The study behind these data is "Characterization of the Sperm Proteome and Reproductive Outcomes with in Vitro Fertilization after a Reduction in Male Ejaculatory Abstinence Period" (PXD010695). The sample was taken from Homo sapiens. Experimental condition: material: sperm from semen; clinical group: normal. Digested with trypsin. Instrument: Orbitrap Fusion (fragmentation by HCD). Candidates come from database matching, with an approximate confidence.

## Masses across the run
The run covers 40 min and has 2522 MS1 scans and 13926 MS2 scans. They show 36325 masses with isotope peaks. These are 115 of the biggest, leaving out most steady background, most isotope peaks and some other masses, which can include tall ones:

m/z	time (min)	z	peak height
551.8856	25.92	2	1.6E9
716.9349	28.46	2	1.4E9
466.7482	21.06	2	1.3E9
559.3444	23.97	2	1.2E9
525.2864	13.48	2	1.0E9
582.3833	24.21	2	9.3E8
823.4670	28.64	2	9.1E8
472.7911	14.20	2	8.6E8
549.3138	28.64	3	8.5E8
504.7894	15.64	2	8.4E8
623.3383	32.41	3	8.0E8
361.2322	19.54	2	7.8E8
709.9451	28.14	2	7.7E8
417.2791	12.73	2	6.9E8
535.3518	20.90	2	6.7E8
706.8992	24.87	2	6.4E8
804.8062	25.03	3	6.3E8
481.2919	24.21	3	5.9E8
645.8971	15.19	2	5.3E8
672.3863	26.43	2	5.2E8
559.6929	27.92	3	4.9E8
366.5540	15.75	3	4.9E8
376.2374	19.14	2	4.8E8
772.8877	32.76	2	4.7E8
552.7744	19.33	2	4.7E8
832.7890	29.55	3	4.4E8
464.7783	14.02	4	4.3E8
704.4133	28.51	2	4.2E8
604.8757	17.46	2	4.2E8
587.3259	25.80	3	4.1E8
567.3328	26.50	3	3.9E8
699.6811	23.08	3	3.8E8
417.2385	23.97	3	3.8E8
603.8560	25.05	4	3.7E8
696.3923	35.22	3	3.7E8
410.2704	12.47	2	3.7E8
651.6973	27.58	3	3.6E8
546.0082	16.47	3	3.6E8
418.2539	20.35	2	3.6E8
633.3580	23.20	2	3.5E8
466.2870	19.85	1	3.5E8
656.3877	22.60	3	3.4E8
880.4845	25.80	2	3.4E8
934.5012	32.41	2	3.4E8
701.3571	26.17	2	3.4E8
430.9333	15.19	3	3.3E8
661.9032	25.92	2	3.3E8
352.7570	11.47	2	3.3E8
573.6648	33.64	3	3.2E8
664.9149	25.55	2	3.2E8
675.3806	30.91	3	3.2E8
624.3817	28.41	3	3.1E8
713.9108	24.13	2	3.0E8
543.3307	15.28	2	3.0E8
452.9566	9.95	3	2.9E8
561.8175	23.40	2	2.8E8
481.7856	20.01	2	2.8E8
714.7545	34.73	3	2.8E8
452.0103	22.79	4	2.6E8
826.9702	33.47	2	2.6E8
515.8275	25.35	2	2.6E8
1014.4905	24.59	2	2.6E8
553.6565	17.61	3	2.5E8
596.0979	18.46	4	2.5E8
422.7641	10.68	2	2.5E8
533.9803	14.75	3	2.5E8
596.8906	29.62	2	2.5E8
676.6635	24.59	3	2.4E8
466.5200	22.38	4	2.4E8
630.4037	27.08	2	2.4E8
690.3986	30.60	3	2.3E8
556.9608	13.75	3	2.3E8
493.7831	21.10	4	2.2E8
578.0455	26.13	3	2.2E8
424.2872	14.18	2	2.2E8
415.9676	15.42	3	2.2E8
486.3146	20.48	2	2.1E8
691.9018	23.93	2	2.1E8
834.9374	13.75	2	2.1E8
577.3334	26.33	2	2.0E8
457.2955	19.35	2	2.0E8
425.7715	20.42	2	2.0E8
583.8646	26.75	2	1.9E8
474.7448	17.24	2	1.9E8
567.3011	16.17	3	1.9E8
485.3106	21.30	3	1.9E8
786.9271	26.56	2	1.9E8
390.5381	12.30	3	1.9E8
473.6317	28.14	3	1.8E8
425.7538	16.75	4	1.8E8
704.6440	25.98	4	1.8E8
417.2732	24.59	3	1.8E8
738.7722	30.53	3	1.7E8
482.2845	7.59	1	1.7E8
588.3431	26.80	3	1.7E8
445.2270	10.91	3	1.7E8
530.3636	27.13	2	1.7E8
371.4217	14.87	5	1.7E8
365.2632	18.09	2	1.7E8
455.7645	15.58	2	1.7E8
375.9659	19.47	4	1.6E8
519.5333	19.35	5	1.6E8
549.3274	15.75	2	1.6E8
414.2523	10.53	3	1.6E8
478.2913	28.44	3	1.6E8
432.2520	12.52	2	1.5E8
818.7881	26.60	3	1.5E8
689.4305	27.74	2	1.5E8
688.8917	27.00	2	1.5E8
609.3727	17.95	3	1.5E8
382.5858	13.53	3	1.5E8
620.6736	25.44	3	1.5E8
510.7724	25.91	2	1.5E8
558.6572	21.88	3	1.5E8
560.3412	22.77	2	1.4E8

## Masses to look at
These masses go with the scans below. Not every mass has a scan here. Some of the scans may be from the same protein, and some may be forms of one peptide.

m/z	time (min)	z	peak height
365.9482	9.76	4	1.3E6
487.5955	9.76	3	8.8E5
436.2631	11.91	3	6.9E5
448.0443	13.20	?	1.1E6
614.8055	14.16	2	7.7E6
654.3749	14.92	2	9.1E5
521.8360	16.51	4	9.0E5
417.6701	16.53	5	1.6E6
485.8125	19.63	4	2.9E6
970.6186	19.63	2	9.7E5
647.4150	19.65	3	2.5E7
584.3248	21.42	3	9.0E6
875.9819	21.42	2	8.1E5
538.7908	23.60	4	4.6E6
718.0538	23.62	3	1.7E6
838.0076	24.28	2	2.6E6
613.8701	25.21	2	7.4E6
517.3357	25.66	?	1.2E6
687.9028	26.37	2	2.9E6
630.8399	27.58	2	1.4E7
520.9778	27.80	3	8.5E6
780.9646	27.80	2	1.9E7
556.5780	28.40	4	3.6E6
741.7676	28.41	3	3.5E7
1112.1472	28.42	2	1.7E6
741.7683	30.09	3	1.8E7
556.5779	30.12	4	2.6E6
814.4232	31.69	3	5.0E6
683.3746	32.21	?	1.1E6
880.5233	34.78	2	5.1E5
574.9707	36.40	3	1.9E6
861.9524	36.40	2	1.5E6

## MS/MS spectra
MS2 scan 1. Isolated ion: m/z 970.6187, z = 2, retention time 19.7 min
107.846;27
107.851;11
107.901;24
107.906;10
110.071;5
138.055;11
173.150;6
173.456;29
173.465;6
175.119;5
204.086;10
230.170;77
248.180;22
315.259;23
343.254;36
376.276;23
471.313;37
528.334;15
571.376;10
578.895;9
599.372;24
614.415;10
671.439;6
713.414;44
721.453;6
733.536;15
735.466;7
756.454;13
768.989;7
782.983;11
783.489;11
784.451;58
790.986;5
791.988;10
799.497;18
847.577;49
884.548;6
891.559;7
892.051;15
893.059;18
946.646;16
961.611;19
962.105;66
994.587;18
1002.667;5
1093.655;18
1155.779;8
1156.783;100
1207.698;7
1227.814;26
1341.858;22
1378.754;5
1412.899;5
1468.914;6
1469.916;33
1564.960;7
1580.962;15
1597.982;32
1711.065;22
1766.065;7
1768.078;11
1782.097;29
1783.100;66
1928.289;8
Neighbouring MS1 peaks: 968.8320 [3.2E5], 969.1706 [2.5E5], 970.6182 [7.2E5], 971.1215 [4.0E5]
Marked peaks:
1156.78,y6
230.17,intact tag
962.11,precursor-NH3++
784.45,b6
847.58,y3
713.41,b5
471.31,b2
343.25,b1
1469.92,y10
1597.98,y11
1227.81,y7
599.37,b4
315.26,a1
376.28,y1
1341.86,y8
961.61,precursor-H2O++
799.50,y11++
994.59,b8
1093.66,b9
946.65,y4
733.54,y2
528.33,b3
1580.96,y11-NH3
756.45,a6
783.49,b11++ M+1
782.98,b11++
614.42,y7++
571.38,a4
578.90,y6++
1564.96,b11
735.47,y10++
1207.70,b10
671.44,y8++
790.99,y11-NH3++
1412.90,y9
Ranking:
1. (+229.16)-IQGANAPLVNK(+229.16)K(+229.16)	near certain, 99%

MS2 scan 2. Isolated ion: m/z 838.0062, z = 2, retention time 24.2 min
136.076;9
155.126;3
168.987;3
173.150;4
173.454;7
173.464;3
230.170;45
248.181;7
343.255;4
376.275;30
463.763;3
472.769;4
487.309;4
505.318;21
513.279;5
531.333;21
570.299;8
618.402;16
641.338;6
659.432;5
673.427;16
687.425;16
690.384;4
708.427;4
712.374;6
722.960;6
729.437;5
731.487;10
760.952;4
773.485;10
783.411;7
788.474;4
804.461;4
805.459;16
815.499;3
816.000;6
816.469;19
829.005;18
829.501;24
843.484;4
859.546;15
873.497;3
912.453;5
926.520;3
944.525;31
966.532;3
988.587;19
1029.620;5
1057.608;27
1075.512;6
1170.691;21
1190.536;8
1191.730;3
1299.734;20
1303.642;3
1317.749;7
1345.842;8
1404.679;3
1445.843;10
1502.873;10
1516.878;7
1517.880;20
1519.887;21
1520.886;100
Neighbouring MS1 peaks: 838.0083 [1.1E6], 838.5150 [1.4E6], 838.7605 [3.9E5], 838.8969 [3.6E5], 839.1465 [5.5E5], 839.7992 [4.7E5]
Marked peaks:
230.17,intact tag
944.53,b6
376.28,y1
1057.61,b7
829.50,precursor-H2O++ M+1
505.32,y2
1170.69,b8
1299.73,b9
988.59,y6
816.47,b5
829.01,precursor-H2O++
618.40,y3
687.43,b4
673.43,y7++
859.55,y5
731.49,y4
773.49,y9++
1345.84,y7
722.96,y8++
659.43,a4
1029.62,a7
788.47,a5
472.77,b6++
487.31,y2-H2O
926.52,b6-H2O
463.76,b6-H2O++
Ranking:
1. (+42.01)-STVK(+229.16)EQLIEK(+229.16)	near certain, 99%

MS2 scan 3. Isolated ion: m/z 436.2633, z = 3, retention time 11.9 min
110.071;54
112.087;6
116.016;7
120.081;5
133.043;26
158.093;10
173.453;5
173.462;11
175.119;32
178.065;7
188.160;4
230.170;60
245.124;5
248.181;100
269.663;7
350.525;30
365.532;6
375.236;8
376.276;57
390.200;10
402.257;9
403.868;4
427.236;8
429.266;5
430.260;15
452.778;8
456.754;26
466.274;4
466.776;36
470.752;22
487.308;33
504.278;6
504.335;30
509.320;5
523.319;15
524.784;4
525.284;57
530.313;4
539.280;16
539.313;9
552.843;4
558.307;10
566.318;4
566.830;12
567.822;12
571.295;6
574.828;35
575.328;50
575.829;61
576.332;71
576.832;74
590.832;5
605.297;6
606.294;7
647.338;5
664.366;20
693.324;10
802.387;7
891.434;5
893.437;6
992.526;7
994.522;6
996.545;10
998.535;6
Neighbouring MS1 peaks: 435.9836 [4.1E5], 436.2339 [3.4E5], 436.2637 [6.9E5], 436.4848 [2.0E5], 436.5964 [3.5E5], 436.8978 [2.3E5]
Marked peaks:
230.17,intact tag
466.78,b4++
175.12,y1
523.32,b5++
430.26,precursor-H2O+++
566.83,b6++
158.09,y1-NH3
402.26,b3++
375.24,y3
112.09,imm R-NH3
504.28,y4
245.12,y2-NH3
Ranking:
1. (+229.16)-SK(+229.16)EELSR	toss-up, 45%

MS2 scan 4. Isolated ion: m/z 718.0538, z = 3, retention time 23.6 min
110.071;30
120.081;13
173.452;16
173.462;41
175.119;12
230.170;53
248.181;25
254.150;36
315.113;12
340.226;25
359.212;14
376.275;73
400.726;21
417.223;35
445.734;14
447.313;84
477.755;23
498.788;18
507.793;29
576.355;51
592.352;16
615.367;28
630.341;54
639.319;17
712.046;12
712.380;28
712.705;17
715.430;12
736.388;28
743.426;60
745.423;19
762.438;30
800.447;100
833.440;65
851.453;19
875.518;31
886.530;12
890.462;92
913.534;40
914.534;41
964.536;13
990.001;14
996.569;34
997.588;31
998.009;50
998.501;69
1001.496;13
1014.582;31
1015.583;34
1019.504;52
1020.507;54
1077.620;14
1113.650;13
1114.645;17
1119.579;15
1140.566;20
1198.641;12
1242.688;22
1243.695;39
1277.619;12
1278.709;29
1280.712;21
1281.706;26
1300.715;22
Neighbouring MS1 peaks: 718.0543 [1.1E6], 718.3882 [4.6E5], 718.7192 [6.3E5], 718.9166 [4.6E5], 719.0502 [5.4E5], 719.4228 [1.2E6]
Marked peaks:
230.17,intact tag
875.52,b6
762.44,b5
110.07,imm H
712.38,precursor-NH3+++
615.37,b4
340.23,y3++
477.76,y5++
1140.57,y7
639.32,y8++
120.08,imm F
175.12,y1
1198.64,b9
712.05,precursor-H2O+++
1277.62,y8
Ranking:
1. (+229.16)-GTINFLHADC(+57.02)DK(+229.16)FR	near certain, 99%
Probable second peptide in the scan: (+229.16)-ELLC(+57.02)VSEK(+229.16) [z=2] - y1 376.28, y3 592.35, y5 851.45, y6 964.54, y7 1077.62

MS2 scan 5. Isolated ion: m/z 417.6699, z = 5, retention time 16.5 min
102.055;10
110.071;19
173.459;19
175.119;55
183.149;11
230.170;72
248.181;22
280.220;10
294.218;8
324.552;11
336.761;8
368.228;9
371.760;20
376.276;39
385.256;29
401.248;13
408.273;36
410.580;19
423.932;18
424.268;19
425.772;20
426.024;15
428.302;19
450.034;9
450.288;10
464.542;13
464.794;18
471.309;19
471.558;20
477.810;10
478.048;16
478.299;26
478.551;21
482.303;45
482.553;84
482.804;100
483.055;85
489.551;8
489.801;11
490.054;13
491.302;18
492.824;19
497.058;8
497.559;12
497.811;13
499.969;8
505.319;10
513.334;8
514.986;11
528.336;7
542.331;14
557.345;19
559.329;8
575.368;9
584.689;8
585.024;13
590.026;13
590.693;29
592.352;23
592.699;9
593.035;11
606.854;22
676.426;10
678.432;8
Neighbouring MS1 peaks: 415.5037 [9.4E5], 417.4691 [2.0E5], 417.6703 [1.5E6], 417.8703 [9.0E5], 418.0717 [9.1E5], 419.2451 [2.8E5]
Marked peaks:
230.17,intact tag
175.12,y1
408.27,b3++
385.26,y3
606.85,b6-NH3++
371.76,y4++
424.27,y8+++ M+1
410.58,b6+++
428.30,y5++
492.82,y6++
557.35,y7++
423.93,y8+++
542.33,b5-NH3++
324.55,b4+++
477.81,b4-NH3++
102.06,imm E
368.23,y3-NH3
499.97,y10+++
294.22,b1++
Ranking:
1. (+229.16)-K(+229.16)LDREEIK(+229.16)PIR	near certain, 99%

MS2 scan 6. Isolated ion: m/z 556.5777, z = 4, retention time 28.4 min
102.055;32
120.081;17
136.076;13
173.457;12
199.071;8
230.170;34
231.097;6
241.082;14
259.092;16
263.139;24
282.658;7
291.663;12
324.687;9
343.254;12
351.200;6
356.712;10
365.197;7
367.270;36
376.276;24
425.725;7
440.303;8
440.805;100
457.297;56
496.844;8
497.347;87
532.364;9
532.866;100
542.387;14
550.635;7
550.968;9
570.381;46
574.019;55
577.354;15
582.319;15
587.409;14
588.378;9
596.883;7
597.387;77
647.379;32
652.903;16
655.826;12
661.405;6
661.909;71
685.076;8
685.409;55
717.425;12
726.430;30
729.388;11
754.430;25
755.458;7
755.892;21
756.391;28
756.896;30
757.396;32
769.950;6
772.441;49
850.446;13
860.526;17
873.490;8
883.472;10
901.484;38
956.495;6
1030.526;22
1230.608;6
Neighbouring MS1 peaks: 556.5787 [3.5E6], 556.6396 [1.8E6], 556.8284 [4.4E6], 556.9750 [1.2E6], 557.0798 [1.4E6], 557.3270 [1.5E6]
Marked peaks:
440.81,y3++
532.87,y5++
497.35,y4++
597.39,y6++
661.91,y7++
457.30,b2
685.41,b4
772.44,b5
570.38,b3
901.48,b6
367.27,y2++
230.17,intact tag
102.06,imm E
726.43,y8++
754.43,b5-H2O
376.28,y1
1030.53,b7
120.08,imm F
652.90,y7-H2O++
259.09,internal EE
542.39,a3
241.08,internal EE-H2O
717.43,y8-H2O++
343.25,b1
883.47,b6-H2O
588.38,y6-H2O++
873.49,a6
769.95,y9++
1230.61,b9
231.10,internal EE-CO
Ranking:
1. (+229.16)-INLN(+0.98)SEEEALFK(+229.16)K(+229.16)	near certain, 99%

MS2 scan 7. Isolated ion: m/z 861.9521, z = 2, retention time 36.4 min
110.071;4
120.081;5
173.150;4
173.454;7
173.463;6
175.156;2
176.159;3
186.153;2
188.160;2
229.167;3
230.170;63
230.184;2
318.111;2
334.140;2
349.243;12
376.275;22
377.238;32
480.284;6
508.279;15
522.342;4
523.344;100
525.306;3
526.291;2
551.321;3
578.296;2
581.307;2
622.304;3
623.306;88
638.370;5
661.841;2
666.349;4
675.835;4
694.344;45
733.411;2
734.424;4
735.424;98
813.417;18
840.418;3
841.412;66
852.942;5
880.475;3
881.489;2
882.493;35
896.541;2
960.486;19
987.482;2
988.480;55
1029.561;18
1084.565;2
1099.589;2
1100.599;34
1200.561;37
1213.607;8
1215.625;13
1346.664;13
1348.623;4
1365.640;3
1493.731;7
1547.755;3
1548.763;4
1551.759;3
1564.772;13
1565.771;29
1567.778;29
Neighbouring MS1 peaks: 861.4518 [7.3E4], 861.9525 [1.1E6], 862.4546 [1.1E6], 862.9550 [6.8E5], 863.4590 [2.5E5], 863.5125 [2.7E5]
Marked peaks:
523.34,y2
735.42,y4
623.31,b3
841.41,b5
230.17,intact tag
988.48,b6
694.34,b4
1200.56,b8
882.49,y5
1100.60,y7
377.24,b1
376.28,y1
960.49,a6
1029.56,y6
813.42,a5
508.28,b2
1346.66,y9
1215.63,y8
349.24,a1
480.28,a2
852.94,precursor-H2O++
120.08,imm F
638.37,y3
666.35,a4
334.14,internal DAF
318.11,internal MDA
Ranking:
1. (+229.16)-FMDAFFPDFK(+229.16)	near certain, 99%

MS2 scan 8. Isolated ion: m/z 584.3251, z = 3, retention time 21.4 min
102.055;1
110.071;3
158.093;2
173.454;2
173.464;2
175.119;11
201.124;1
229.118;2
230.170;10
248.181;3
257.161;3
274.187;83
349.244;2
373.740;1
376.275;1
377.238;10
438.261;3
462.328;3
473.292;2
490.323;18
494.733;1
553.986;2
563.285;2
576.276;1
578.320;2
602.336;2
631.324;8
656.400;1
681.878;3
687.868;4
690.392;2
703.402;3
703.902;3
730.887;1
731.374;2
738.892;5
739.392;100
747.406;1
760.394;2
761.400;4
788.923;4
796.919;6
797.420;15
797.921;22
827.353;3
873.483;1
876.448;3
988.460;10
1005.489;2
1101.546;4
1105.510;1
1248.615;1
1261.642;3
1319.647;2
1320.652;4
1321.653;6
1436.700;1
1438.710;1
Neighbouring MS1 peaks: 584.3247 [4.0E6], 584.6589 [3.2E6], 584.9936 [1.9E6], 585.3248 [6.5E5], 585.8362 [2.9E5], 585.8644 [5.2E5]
Marked peaks:
739.39,b8++
274.19,y2
490.32,b2
175.12,y1
988.46,internal PC(+57.02)EEK(+229.16)D
230.17,intact tag
377.24,b1
631.32,y8++
788.92,b9++
687.87,y9++
1261.64,y8
681.88,b7++
462.33,a2
876.45,b5
438.26,y5++
257.16,y2-NH3
349.24,a1
473.29,internal K(+229.16)D
578.32,precursor-H2O+++
602.34,internal EK(+229.16)D
1005.49,b6
731.37,internal EEK(+229.16)D
158.09,y1-NH3
747.41,b4
373.74,y4++
102.06,imm E
Ranking:
1. (+229.16)-FLPC(+57.02)EEK(+229.16)DVR	near certain, 99%

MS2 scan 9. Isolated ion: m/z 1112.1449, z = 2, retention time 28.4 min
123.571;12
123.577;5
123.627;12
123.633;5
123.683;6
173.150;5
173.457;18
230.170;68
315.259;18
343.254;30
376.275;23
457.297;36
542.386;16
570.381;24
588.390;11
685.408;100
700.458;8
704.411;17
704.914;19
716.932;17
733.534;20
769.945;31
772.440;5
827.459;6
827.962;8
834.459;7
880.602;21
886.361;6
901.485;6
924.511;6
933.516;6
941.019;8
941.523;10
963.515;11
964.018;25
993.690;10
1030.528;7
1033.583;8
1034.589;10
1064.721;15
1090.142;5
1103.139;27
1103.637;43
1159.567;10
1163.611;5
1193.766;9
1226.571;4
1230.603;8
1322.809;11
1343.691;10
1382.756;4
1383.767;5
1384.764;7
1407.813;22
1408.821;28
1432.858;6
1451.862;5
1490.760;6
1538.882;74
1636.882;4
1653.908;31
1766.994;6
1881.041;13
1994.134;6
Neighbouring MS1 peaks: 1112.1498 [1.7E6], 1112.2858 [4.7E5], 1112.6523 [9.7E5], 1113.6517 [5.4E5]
The same neutral mass as scan 6, at another charge and at about the same time. Shared peaks include scan 6's b3, b4, b5, b6, b7, b9, y1 and y9++.
Marked peaks:
685.41,b4
1538.88,y9
230.17,intact tag
1103.64,precursor-NH3++
457.30,b2
1653.91,y10
769.95,y9++
343.25,b1
1103.14,precursor-H2O++
570.38,b3
376.28,y1
880.60,y3
733.53,y2
315.26,a1
542.39,a3
1064.72,y5
1881.04,y12
1322.81,y7
993.69,y4
1343.69,b10
941.52,y12++ M+1
1159.57,b8
1193.77,y6
827.96,y10++ M+1
1230.60,b9
941.02,y12++
1030.53,b7
924.51,b12++
1490.76,b11
827.46,y10++
901.49,b6
1766.99,y11
772.44,b5
1451.86,y8
1636.88,y10-NH3
Ranking:
1. (+229.16)-INLN(+0.98)SEEEALFK(+229.16)K(+229.16)	near certain, 99%

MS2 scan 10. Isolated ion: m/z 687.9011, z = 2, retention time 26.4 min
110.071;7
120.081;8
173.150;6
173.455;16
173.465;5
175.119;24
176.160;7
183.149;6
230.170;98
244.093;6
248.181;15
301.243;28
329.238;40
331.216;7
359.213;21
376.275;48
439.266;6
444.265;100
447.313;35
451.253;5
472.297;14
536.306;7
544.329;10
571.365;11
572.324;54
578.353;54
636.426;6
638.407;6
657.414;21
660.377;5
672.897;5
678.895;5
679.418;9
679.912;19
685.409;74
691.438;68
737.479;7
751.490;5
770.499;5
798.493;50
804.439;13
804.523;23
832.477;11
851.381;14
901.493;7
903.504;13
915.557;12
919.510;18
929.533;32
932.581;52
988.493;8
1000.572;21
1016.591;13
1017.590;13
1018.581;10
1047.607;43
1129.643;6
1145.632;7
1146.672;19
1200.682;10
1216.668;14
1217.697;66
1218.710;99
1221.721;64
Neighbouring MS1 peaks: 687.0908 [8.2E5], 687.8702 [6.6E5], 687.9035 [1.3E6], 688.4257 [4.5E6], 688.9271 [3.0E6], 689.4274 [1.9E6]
Marked peaks:
230.17,intact tag
685.41,b4
175.12,y1
657.41,a4
359.21,b1
919.51,b6
472.30,b2
903.50,y8
1017.59,y9 M+1
804.44,y7
1016.59,y9
832.48,b5
571.37,b3
1200.68,b9
120.08,imm F
331.22,a1
901.49,b6-H2O
1129.64,b8
439.27,y4-NH3
678.90,precursor-H2O++
Ranking:
1. (+229.16)-EIVNFSPIAR	near certain, 99%

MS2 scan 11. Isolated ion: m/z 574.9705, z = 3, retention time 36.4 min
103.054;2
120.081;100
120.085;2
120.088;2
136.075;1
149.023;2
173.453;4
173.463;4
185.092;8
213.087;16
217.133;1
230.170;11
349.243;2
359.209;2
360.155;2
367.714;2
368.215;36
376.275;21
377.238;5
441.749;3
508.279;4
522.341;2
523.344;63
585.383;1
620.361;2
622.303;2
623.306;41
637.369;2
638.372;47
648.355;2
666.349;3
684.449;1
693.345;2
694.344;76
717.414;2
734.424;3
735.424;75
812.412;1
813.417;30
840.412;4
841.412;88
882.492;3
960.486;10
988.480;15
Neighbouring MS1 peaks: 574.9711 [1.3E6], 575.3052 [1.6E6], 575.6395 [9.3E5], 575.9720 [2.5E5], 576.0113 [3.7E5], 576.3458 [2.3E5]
Same neutral mass as scan 7, at another charge and at about the same time. Recurring here: that scan's b4, b5, b6, y1, y2, y3, y4 and y5.
Marked peaks:
120.08,imm F
841.41,b5
694.34,b4
735.42,y4
523.34,y2
638.37,y3
623.31,b3
368.22,y4++
813.42,a5
376.28,y1
213.09,internal PD
988.48,b6
230.17,intact tag
960.49,a6
185.09,internal PD-CO
377.24,b1
508.28,b2
666.35,a4
882.49,y5
441.75,y5++
620.36,y3-H2O
360.16,internal FPD
717.41,y4-H2O
359.21,y4-H2O++
349.24,a1
Ranking:
1. (+229.16)-FMDAFFPDFK(+229.16)	near certain, 99%

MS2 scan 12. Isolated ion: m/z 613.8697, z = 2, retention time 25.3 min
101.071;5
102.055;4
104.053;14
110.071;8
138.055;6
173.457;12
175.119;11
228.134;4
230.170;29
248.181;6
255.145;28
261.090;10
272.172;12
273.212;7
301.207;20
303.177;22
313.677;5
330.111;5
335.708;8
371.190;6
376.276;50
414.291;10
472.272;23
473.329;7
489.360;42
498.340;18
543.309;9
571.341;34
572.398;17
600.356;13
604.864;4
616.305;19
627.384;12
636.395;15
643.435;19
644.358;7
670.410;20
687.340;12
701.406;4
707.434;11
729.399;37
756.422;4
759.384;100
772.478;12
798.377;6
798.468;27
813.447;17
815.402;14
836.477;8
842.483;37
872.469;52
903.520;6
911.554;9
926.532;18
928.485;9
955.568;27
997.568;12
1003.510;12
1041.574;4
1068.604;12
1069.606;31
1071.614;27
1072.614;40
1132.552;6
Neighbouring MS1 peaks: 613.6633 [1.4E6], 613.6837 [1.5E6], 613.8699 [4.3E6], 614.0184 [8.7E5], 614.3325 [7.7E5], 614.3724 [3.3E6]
Marked peaks:
842.48,b6
729.40,b5
230.17,intact tag
255.15,y2-NH3
955.57,b7
301.21,b1
926.53,y8
498.34,y4
813.45,y7
600.36,b4
272.17,y2
627.38,y5
175.12,y1
414.29,b2
273.21,a1
102.06,imm E
701.41,a5
604.86,precursor-H2O++
756.42,y6
Ranking:
1. (+229.16)-AIGEELLPR	near certain, 99%

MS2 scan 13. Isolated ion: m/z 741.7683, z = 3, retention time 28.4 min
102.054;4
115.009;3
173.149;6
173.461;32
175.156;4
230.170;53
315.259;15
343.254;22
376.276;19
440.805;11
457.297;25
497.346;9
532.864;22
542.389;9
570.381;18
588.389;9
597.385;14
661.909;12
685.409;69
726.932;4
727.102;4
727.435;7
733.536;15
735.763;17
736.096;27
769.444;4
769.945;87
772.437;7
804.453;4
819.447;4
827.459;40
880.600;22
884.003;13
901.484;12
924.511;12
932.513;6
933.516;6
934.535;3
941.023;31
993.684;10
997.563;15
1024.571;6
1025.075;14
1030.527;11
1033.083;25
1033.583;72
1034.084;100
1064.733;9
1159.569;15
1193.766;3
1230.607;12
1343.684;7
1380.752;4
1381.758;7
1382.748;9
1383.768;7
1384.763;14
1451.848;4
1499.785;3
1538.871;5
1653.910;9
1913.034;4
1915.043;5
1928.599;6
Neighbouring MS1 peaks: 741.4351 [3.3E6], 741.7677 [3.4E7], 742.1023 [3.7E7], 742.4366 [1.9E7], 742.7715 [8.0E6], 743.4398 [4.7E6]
The same neutral mass as scan 6, in a different charge state and at about the same time. The peaks in common include scan 6's b9, y1, y3++, y4++, y5++, y6++, y7++ and y9++.
Marked peaks:
769.95,y9++
685.41,b4
230.17,intact tag
827.46,y10++
941.02,y12++
736.10,precursor-NH3+++
457.30,b2
343.25,b1
880.60,y3
532.86,y5++
376.28,y1
570.38,b3
735.76,precursor-H2O+++
315.26,a1
733.54,y2
1159.57,b8
597.39,y6++
884.00,y11++
661.91,y7++
901.48,b6
924.51,b12++
1230.61,b9
440.81,y3++
1030.53,b7
993.68,y4
497.35,y4++
542.39,a3
1653.91,y10
1064.73,y5
1343.68,b10
772.44,b5
932.51,y12-NH3++
1538.87,y9
102.05,imm E
1451.85,y8
1193.77,y6
Ranking:
1. (+229.16)-INLN(+0.98)SEEEALFK(+229.16)K(+229.16)	near certain, 99%

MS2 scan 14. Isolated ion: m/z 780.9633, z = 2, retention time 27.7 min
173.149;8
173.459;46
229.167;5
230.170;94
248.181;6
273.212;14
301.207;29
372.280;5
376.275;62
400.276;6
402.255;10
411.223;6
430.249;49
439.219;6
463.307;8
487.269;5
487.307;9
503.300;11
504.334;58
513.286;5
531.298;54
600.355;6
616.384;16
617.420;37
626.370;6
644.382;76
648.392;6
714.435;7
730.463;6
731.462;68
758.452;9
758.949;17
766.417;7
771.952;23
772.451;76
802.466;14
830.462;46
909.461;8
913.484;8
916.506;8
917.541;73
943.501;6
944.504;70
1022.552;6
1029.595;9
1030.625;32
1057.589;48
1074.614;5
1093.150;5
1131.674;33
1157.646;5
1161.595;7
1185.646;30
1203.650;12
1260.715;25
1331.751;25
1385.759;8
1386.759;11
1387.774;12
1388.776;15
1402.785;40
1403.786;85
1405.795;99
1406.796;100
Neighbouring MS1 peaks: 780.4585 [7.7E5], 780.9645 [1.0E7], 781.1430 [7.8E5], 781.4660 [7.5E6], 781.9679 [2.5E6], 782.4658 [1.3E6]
Marked peaks:
230.17,intact tag
644.38,b4
772.45,precursor-NH3++
917.54,y5
944.50,b6
731.46,y4
376.28,y1
504.33,y2
531.30,b3
430.25,b2
1057.59,b7
830.46,b5
617.42,y3
1131.67,y7
1030.63,y6
1185.65,b8
301.21,b1
1260.72,y8
771.95,precursor-H2O++
616.38,a4
273.21,a1
802.47,a5
503.30,a3
402.26,a2
487.31,y2-NH3
1029.60,a7
916.51,a6
714.44,y4-NH3
626.37,b4-H2O
1157.65,a8
513.29,b3-H2O
Ranking:
1. (+229.16)-AETLWNIQK(+229.16)	near certain, 99%

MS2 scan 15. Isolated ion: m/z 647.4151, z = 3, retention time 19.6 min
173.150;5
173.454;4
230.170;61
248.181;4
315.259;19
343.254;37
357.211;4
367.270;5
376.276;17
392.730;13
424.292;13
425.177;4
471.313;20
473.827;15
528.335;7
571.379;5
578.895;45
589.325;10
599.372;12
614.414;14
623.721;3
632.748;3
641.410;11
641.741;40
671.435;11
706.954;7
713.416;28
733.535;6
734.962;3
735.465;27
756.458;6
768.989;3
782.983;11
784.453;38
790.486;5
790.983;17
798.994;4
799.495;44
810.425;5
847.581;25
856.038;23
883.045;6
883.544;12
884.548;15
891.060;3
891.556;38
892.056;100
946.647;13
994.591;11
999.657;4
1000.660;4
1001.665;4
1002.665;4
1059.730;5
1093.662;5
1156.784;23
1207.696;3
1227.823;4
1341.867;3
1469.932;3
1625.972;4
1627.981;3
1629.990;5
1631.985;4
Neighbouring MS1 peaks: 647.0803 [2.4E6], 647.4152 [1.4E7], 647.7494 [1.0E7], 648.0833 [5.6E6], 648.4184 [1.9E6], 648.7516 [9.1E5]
Same neutral mass as scan 1, at another charge and at about the same time. Recurring here: scan 1's y6++, y7, y7++, y8, y8++, y10, y10++ and y11++.
Marked peaks:
230.17,intact tag
578.90,y6++
799.50,y11++
641.74,precursor-NH3+++
784.45,b6
343.25,b1
713.42,b5
735.47,y10++
847.58,y3
1156.78,y6
471.31,b2
315.26,a1
376.28,y1
790.98,y11-NH3++
473.83,y4++
614.41,y7++
946.65,y4
424.29,y3++
599.37,b4
782.98,b11++
671.44,y8++
641.41,precursor-H2O+++
994.59,b8
706.95,y9++
528.34,b3
733.54,y2
756.46,a6
1093.66,b9
367.27,y2++
1059.73,y5
571.38,a4
1227.82,y7
1341.87,y8
1469.93,y10
1207.70,b10
Ranking:
1. (+229.16)-IQGANAPLVNK(+229.16)K(+229.16)	near certain, 99%

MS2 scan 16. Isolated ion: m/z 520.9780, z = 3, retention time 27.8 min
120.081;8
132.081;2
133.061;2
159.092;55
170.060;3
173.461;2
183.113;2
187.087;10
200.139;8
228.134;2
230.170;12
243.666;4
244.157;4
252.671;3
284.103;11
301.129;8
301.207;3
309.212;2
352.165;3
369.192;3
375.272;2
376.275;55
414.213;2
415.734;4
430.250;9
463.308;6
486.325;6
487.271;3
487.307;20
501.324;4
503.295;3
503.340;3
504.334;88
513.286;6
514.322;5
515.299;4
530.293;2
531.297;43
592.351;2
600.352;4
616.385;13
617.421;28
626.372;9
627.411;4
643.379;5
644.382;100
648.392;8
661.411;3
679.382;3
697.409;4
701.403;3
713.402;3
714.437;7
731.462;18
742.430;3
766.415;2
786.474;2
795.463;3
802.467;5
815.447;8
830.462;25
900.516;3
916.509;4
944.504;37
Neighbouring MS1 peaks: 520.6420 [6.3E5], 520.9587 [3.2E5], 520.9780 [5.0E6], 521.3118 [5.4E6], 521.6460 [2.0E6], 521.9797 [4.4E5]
Same neutral mass as scan 14, at another charge and at about the same time. Shared peaks include scan 14's b3, b4, b5, b6, y1, y2, y3 and y4.
Marked peaks:
644.38,b4
504.33,y2
376.28,y1
159.09,imm W
531.30,b3
944.50,b6
617.42,y3
830.46,b5
487.31,y2-NH3
731.46,y4
616.39,a4
230.17,intact tag
430.25,b2
626.37,b4-H2O
200.14,internal NI-CO
301.13,internal WN
714.44,y4-NH3
513.29,b3-H2O
486.33,y2-H2O
802.47,a5
916.51,a6
244.16,y2-NH3++
515.30,precursor-NH3+++
900.52,y5-NH3
301.21,b1
252.67,y2++
414.21,internal LWN
228.13,internal NI
309.21,y3++
Ranking:
1. (+229.16)-AETLWNIQK(+229.16)	near certain, 99%

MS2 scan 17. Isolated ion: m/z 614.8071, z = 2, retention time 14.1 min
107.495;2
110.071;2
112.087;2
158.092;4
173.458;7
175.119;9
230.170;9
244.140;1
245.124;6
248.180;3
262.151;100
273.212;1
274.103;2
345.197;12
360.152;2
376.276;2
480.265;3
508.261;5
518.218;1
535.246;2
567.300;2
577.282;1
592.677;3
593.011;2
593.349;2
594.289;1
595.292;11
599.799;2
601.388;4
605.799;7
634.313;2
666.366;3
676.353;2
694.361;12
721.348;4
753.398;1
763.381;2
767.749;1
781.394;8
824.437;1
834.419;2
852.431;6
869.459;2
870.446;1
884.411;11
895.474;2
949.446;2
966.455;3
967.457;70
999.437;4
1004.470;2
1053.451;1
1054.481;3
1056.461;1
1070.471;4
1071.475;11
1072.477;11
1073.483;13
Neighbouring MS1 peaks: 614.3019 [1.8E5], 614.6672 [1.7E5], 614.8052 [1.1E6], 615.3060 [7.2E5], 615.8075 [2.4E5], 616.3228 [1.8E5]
Marked peaks:
262.15,y2
967.46,b7
345.20,b1
694.36,b4
884.41,y8
595.29,b3
230.17,intact tag
175.12,y1
781.39,b5
605.80,precursor-H2O++
245.12,y2-NH3
852.43,b6
508.26,b2
158.09,y1-NH3
721.35,y7
666.37,a4
1054.48,b8
480.27,a2
763.38,b5-H2O
834.42,b6-H2O
676.35,b4-H2O
535.25,y5
949.45,b7-H2O
360.15,y3-NH3
634.31,y6
567.30,a3
112.09,imm R-NH3
274.10,internal SAN(+0.98)
244.14,y2-H2O
753.40,a5
577.28,b3-H2O
518.22,y5-NH3
824.44,a6
Ranking:
1. (+229.16)-DYSVSAN(+0.98)SR	near certain, 99%

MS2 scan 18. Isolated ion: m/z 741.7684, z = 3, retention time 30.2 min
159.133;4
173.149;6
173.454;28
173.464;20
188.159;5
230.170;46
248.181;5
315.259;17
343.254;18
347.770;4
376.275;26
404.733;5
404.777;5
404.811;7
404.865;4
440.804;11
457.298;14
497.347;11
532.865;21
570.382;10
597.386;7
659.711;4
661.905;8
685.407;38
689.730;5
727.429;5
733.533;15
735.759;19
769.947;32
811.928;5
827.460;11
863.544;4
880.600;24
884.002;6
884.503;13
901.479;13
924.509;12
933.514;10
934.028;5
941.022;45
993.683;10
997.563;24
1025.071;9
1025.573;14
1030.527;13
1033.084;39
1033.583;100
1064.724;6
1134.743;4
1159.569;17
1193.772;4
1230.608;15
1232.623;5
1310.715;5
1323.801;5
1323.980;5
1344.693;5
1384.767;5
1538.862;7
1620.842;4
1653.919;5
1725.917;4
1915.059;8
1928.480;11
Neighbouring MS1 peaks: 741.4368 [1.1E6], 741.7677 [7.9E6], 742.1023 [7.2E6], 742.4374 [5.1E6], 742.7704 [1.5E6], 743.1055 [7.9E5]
Same precursor as scan 13, but 2 min later. Shared peaks include that scan's y6, y6++, y7++, y9++, y10, y10++, y11++ and y12++.
Marked peaks:
230.17,intact tag
941.02,y12++
685.41,b4
769.95,y9++
376.28,y1
880.60,y3
532.87,y5++
735.76,precursor-H2O+++
343.25,b1
1159.57,b8
315.26,a1
733.53,y2
1230.61,b9
457.30,b2
901.48,b6
1030.53,b7
924.51,b12++
827.46,y10++
440.80,y3++
497.35,y4++
993.68,y4
570.38,b3
661.91,y7++
597.39,y6++
884.00,y11++
1064.72,y5
1653.92,y10
1193.77,y6
Ranking:
1. (+229.16)-INLN(+0.98)SEEEALFK(+229.16)K(+229.16)	near certain, 99%

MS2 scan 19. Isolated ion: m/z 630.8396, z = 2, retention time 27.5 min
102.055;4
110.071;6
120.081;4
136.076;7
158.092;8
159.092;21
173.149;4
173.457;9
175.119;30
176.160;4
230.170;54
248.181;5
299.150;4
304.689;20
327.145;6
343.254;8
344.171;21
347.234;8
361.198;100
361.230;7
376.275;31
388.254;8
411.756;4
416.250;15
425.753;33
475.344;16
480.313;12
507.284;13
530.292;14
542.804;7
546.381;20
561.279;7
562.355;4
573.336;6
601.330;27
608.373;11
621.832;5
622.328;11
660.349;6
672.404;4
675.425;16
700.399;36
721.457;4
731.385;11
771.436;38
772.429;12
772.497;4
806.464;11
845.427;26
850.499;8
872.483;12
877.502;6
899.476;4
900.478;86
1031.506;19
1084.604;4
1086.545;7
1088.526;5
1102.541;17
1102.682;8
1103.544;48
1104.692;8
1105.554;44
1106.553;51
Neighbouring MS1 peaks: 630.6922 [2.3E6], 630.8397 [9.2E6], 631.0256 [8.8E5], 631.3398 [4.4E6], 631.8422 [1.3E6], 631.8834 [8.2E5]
Marked peaks:
361.20,y2
900.48,b6
230.17,intact tag
771.44,b5
700.40,b4
175.12,y1
601.33,b3
845.43,y7
159.09,imm W
344.17,y2-NH3
416.25,b1
530.29,b2
872.48,a6
731.39,y6
622.33,precursor-NH3++
158.09,y1-NH3
388.25,a1
561.28,y4
660.35,y5
573.34,a3
621.83,precursor-H2O++
672.40,a4
102.06,imm E
Ranking:
1. (+229.16)-WNAVAEWR	near certain, 99%

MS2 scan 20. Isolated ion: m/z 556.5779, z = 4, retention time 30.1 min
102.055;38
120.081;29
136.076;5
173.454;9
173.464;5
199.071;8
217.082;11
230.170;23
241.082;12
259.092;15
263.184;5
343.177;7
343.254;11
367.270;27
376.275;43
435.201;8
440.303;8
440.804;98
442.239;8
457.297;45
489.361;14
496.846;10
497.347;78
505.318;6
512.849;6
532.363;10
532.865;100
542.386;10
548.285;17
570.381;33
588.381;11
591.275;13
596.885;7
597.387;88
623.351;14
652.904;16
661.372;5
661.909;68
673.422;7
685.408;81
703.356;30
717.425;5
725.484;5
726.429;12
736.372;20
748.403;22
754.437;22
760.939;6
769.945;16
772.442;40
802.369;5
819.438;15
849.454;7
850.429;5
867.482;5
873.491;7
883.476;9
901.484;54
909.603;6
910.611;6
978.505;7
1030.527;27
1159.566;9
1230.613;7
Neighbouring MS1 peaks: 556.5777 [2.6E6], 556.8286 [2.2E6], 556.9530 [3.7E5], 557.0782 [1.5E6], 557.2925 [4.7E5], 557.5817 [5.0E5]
The same neutral mass as scan 13, in a different charge state, but 2 min later. The peaks in common include that scan's b9, y1, y3++, y4++, y5++, y6++, y7++ and y9++.
Marked peaks:
532.87,y5++
440.80,y3++
597.39,y6++
685.41,b4
497.35,y4++
661.91,y7++
901.48,b6
457.30,b2
376.28,y1
772.44,b5
102.06,imm E
570.38,b3
120.08,imm F
367.27,y2++
1030.53,b7
230.17,intact tag
754.44,b5-H2O
769.95,y9++
652.90,y7-H2O++
259.09,internal EE
241.08,internal EE-H2O
726.43,y8++
343.25,b1
588.38,y6-H2O++
217.08,internal SE
542.39,a3
1159.57,b8
883.48,b6-H2O
199.07,internal SE-H2O
873.49,a6
1230.61,b9
760.94,y9-H2O++
717.43,y8-H2O++
Ranking:
1. (+229.16)-INLN(+0.98)SEEEALFK(+229.16)K(+229.16)	near certain, 99%

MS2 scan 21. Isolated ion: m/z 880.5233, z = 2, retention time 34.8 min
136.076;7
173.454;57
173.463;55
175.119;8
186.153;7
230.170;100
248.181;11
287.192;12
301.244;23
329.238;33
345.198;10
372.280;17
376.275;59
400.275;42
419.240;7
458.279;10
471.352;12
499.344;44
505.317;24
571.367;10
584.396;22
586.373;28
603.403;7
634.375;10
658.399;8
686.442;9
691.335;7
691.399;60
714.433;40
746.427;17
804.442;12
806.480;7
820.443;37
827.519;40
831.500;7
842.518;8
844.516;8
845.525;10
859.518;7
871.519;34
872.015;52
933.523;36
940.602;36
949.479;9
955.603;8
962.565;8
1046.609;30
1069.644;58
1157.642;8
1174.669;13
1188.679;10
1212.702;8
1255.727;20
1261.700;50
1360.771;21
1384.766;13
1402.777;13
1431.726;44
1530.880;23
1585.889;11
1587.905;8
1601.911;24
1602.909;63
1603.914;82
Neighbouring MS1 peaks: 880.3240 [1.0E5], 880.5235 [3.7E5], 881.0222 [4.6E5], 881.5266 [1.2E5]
Marked peaks:
230.17,intact tag
691.40,y3
376.28,y1
1069.64,b8
872.02,precursor-NH3++
1261.70,y8
499.34,b3
400.28,b2
827.52,b6
714.43,b5
820.44,y4
940.60,b7
933.52,y5
871.52,precursor-H2O++
1046.61,y6
586.37,b4
505.32,y2
1360.77,y9
1255.73,b9
372.28,a2
1174.67,y7
1384.77,b10
287.19,b1
471.35,a3
686.44,a5
1157.64,y7-NH3
Ranking:
1. (+229.16)-GLVSQLLEWEK(+229.16)	near certain, 99%

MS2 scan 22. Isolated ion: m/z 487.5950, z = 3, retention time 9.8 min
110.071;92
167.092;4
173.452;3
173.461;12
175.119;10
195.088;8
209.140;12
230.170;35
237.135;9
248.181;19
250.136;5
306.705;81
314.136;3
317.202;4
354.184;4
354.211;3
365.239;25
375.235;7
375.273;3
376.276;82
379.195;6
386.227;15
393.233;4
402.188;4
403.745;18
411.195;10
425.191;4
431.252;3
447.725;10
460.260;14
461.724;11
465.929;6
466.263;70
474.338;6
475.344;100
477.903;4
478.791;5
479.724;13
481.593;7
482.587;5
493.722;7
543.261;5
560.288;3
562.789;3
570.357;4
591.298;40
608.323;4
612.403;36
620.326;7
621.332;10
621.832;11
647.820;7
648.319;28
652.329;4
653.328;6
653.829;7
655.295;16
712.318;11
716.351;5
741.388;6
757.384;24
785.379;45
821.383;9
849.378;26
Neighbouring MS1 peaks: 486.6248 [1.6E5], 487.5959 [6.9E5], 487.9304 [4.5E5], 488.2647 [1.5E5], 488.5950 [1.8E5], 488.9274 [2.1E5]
Marked peaks:
475.34,y2
110.07,imm H
376.28,y1
306.71,y3++
466.26,precursor-CH4SO+++
785.38,b5-CH4SO
591.30,b3-CH4SO
612.40,y3
230.17,intact tag
648.32,b4-CH4SO
849.38,b5
365.24,a1
403.75,y5++
655.30,b3
209.14,internal HV-CO
712.32,b4
237.14,internal HV
821.38,a5
195.09,internal GH
493.72,b6++
375.24,y4++
481.59,precursor-H2O+++
543.26,b7++
425.19,b5++
167.09,internal GH-CO
393.23,b1
Ranking:
1. (+229.16)-YM(+15.99)DGHHVK(+229.16)	near certain, 99%

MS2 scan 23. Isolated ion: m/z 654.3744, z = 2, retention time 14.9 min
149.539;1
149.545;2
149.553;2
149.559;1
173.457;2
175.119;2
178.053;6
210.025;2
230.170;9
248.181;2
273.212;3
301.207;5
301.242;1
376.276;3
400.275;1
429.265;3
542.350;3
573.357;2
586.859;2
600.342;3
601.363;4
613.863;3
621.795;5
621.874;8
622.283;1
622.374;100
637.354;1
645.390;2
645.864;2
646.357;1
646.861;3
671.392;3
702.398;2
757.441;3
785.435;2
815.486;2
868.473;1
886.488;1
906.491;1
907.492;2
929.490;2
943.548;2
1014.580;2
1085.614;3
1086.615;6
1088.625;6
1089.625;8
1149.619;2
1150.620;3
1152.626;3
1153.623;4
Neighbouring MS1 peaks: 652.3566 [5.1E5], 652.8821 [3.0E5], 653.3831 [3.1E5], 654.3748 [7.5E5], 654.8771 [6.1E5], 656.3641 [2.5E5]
Marked peaks:
622.37,precursor-CH4SO++
230.17,intact tag
301.21,b1
429.27,b2
757.44,a5
273.21,a1
671.39,b4
542.35,b3
376.28,y1
573.36,y3-CH4SO
702.40,y4-CH4SO
815.49,y5-CH4SO
645.86,precursor-NH3++
785.44,b5
637.35,y3
868.47,b6-CH4SO
Ranking:
1. (+229.16)-AQLENM(+15.99)K(+229.16)	very likely, 90%

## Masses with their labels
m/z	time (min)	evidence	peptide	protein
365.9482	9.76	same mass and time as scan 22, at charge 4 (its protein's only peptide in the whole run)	(+229.16)-YM(+15.99)DGHHVK(+229.16)	TIMM50 (rests on one peptide)
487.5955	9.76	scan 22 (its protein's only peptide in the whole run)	(+229.16)-YM(+15.99)DGHHVK(+229.16)	TIMM50 (rests on one peptide)
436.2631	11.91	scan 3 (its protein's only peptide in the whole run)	(+229.16)-SK(+229.16)EELSR (only a guess)	CCDC150 (or a close relative), if the peptide is right (rests on one peptide)
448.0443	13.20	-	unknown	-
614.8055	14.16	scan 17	(+229.16)-DYSVSAN(+0.98)SR	LDHC
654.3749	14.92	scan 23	(+229.16)-AQLENM(+15.99)K(+229.16)	HIP1
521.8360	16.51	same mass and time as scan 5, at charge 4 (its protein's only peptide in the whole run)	(+229.16)-K(+229.16)LDREEIK(+229.16)PIR	CPT1A (rests on one peptide)
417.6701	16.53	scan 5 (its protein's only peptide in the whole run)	(+229.16)-K(+229.16)LDREEIK(+229.16)PIR	CPT1A (rests on one peptide)
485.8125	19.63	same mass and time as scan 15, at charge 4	(+229.16)-IQGANAPLVNK(+229.16)K(+229.16)	NME8
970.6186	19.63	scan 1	(+229.16)-IQGANAPLVNK(+229.16)K(+229.16)	NME8
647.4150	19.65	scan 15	(+229.16)-IQGANAPLVNK(+229.16)K(+229.16)	NME8
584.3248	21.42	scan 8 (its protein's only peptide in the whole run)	(+229.16)-FLPC(+57.02)EEK(+229.16)DVR	ADAM7 (rests on one peptide)
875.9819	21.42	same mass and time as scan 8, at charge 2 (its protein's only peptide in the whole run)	(+229.16)-FLPC(+57.02)EEK(+229.16)DVR	ADAM7 (rests on one peptide)
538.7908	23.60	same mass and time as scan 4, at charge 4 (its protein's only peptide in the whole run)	(+229.16)-GTINFLHADC(+57.02)DK(+229.16)FR	ERP44 (rests on one peptide)
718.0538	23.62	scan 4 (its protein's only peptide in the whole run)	(+229.16)-GTINFLHADC(+57.02)DK(+229.16)FR	ERP44 (rests on one peptide)
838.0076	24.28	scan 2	(+42.01)-STVK(+229.16)EQLIEK(+229.16)	LDHC
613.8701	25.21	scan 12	(+229.16)-AIGEELLPR	HIP1
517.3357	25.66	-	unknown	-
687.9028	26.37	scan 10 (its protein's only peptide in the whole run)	(+229.16)-EIVNFSPIAR	MAPK13 (rests on one peptide)
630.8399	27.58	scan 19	(+229.16)-WNAVAEWR	NME8
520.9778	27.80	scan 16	(+229.16)-AETLWNIQK(+229.16)	LDHC
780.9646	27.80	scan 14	(+229.16)-AETLWNIQK(+229.16)	LDHC
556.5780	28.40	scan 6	(+229.16)-INLN(+0.98)SEEEALFK(+229.16)K(+229.16)	LDHC
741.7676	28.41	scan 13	(+229.16)-INLN(+0.98)SEEEALFK(+229.16)K(+229.16)	LDHC
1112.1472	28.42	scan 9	(+229.16)-INLN(+0.98)SEEEALFK(+229.16)K(+229.16)	LDHC
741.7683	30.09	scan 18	(+229.16)-INLN(+0.98)SEEEALFK(+229.16)K(+229.16)	LDHC
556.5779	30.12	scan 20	(+229.16)-INLN(+0.98)SEEEALFK(+229.16)K(+229.16)	LDHC
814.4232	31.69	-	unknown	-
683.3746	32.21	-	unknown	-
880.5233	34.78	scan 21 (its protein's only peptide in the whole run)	(+229.16)-GLVSQLLEWEK(+229.16)	STYXL1 (rests on one peptide)
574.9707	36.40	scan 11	(+229.16)-FMDAFFPDFK(+229.16)	NME8
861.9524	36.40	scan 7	(+229.16)-FMDAFFPDFK(+229.16)	NME8

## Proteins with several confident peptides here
- Scans 1, 7, 11, 15 and 19: 3 peptides of Thioredoxin domain-containing protein 3 (NME8, Q8N427). These scans cover residues 98-109, 299-308 and 526-533 of its 588 residues.
- Scans 2, 6, 9, 13, 14, 16, 17, 18 and 20: 4 peptides of L-lactate dehydrogenase C chain (LDHC, P07864). These scans cover residues 2-11, 82-90, 306-318 and 320-328 of its 332 residues.
- Scans 12 and 23: 2 peptides of Huntingtin-interacting protein 1 (HIP1, O00291). These scans cover residues 389-395 and 762-770 of its 1037 residues.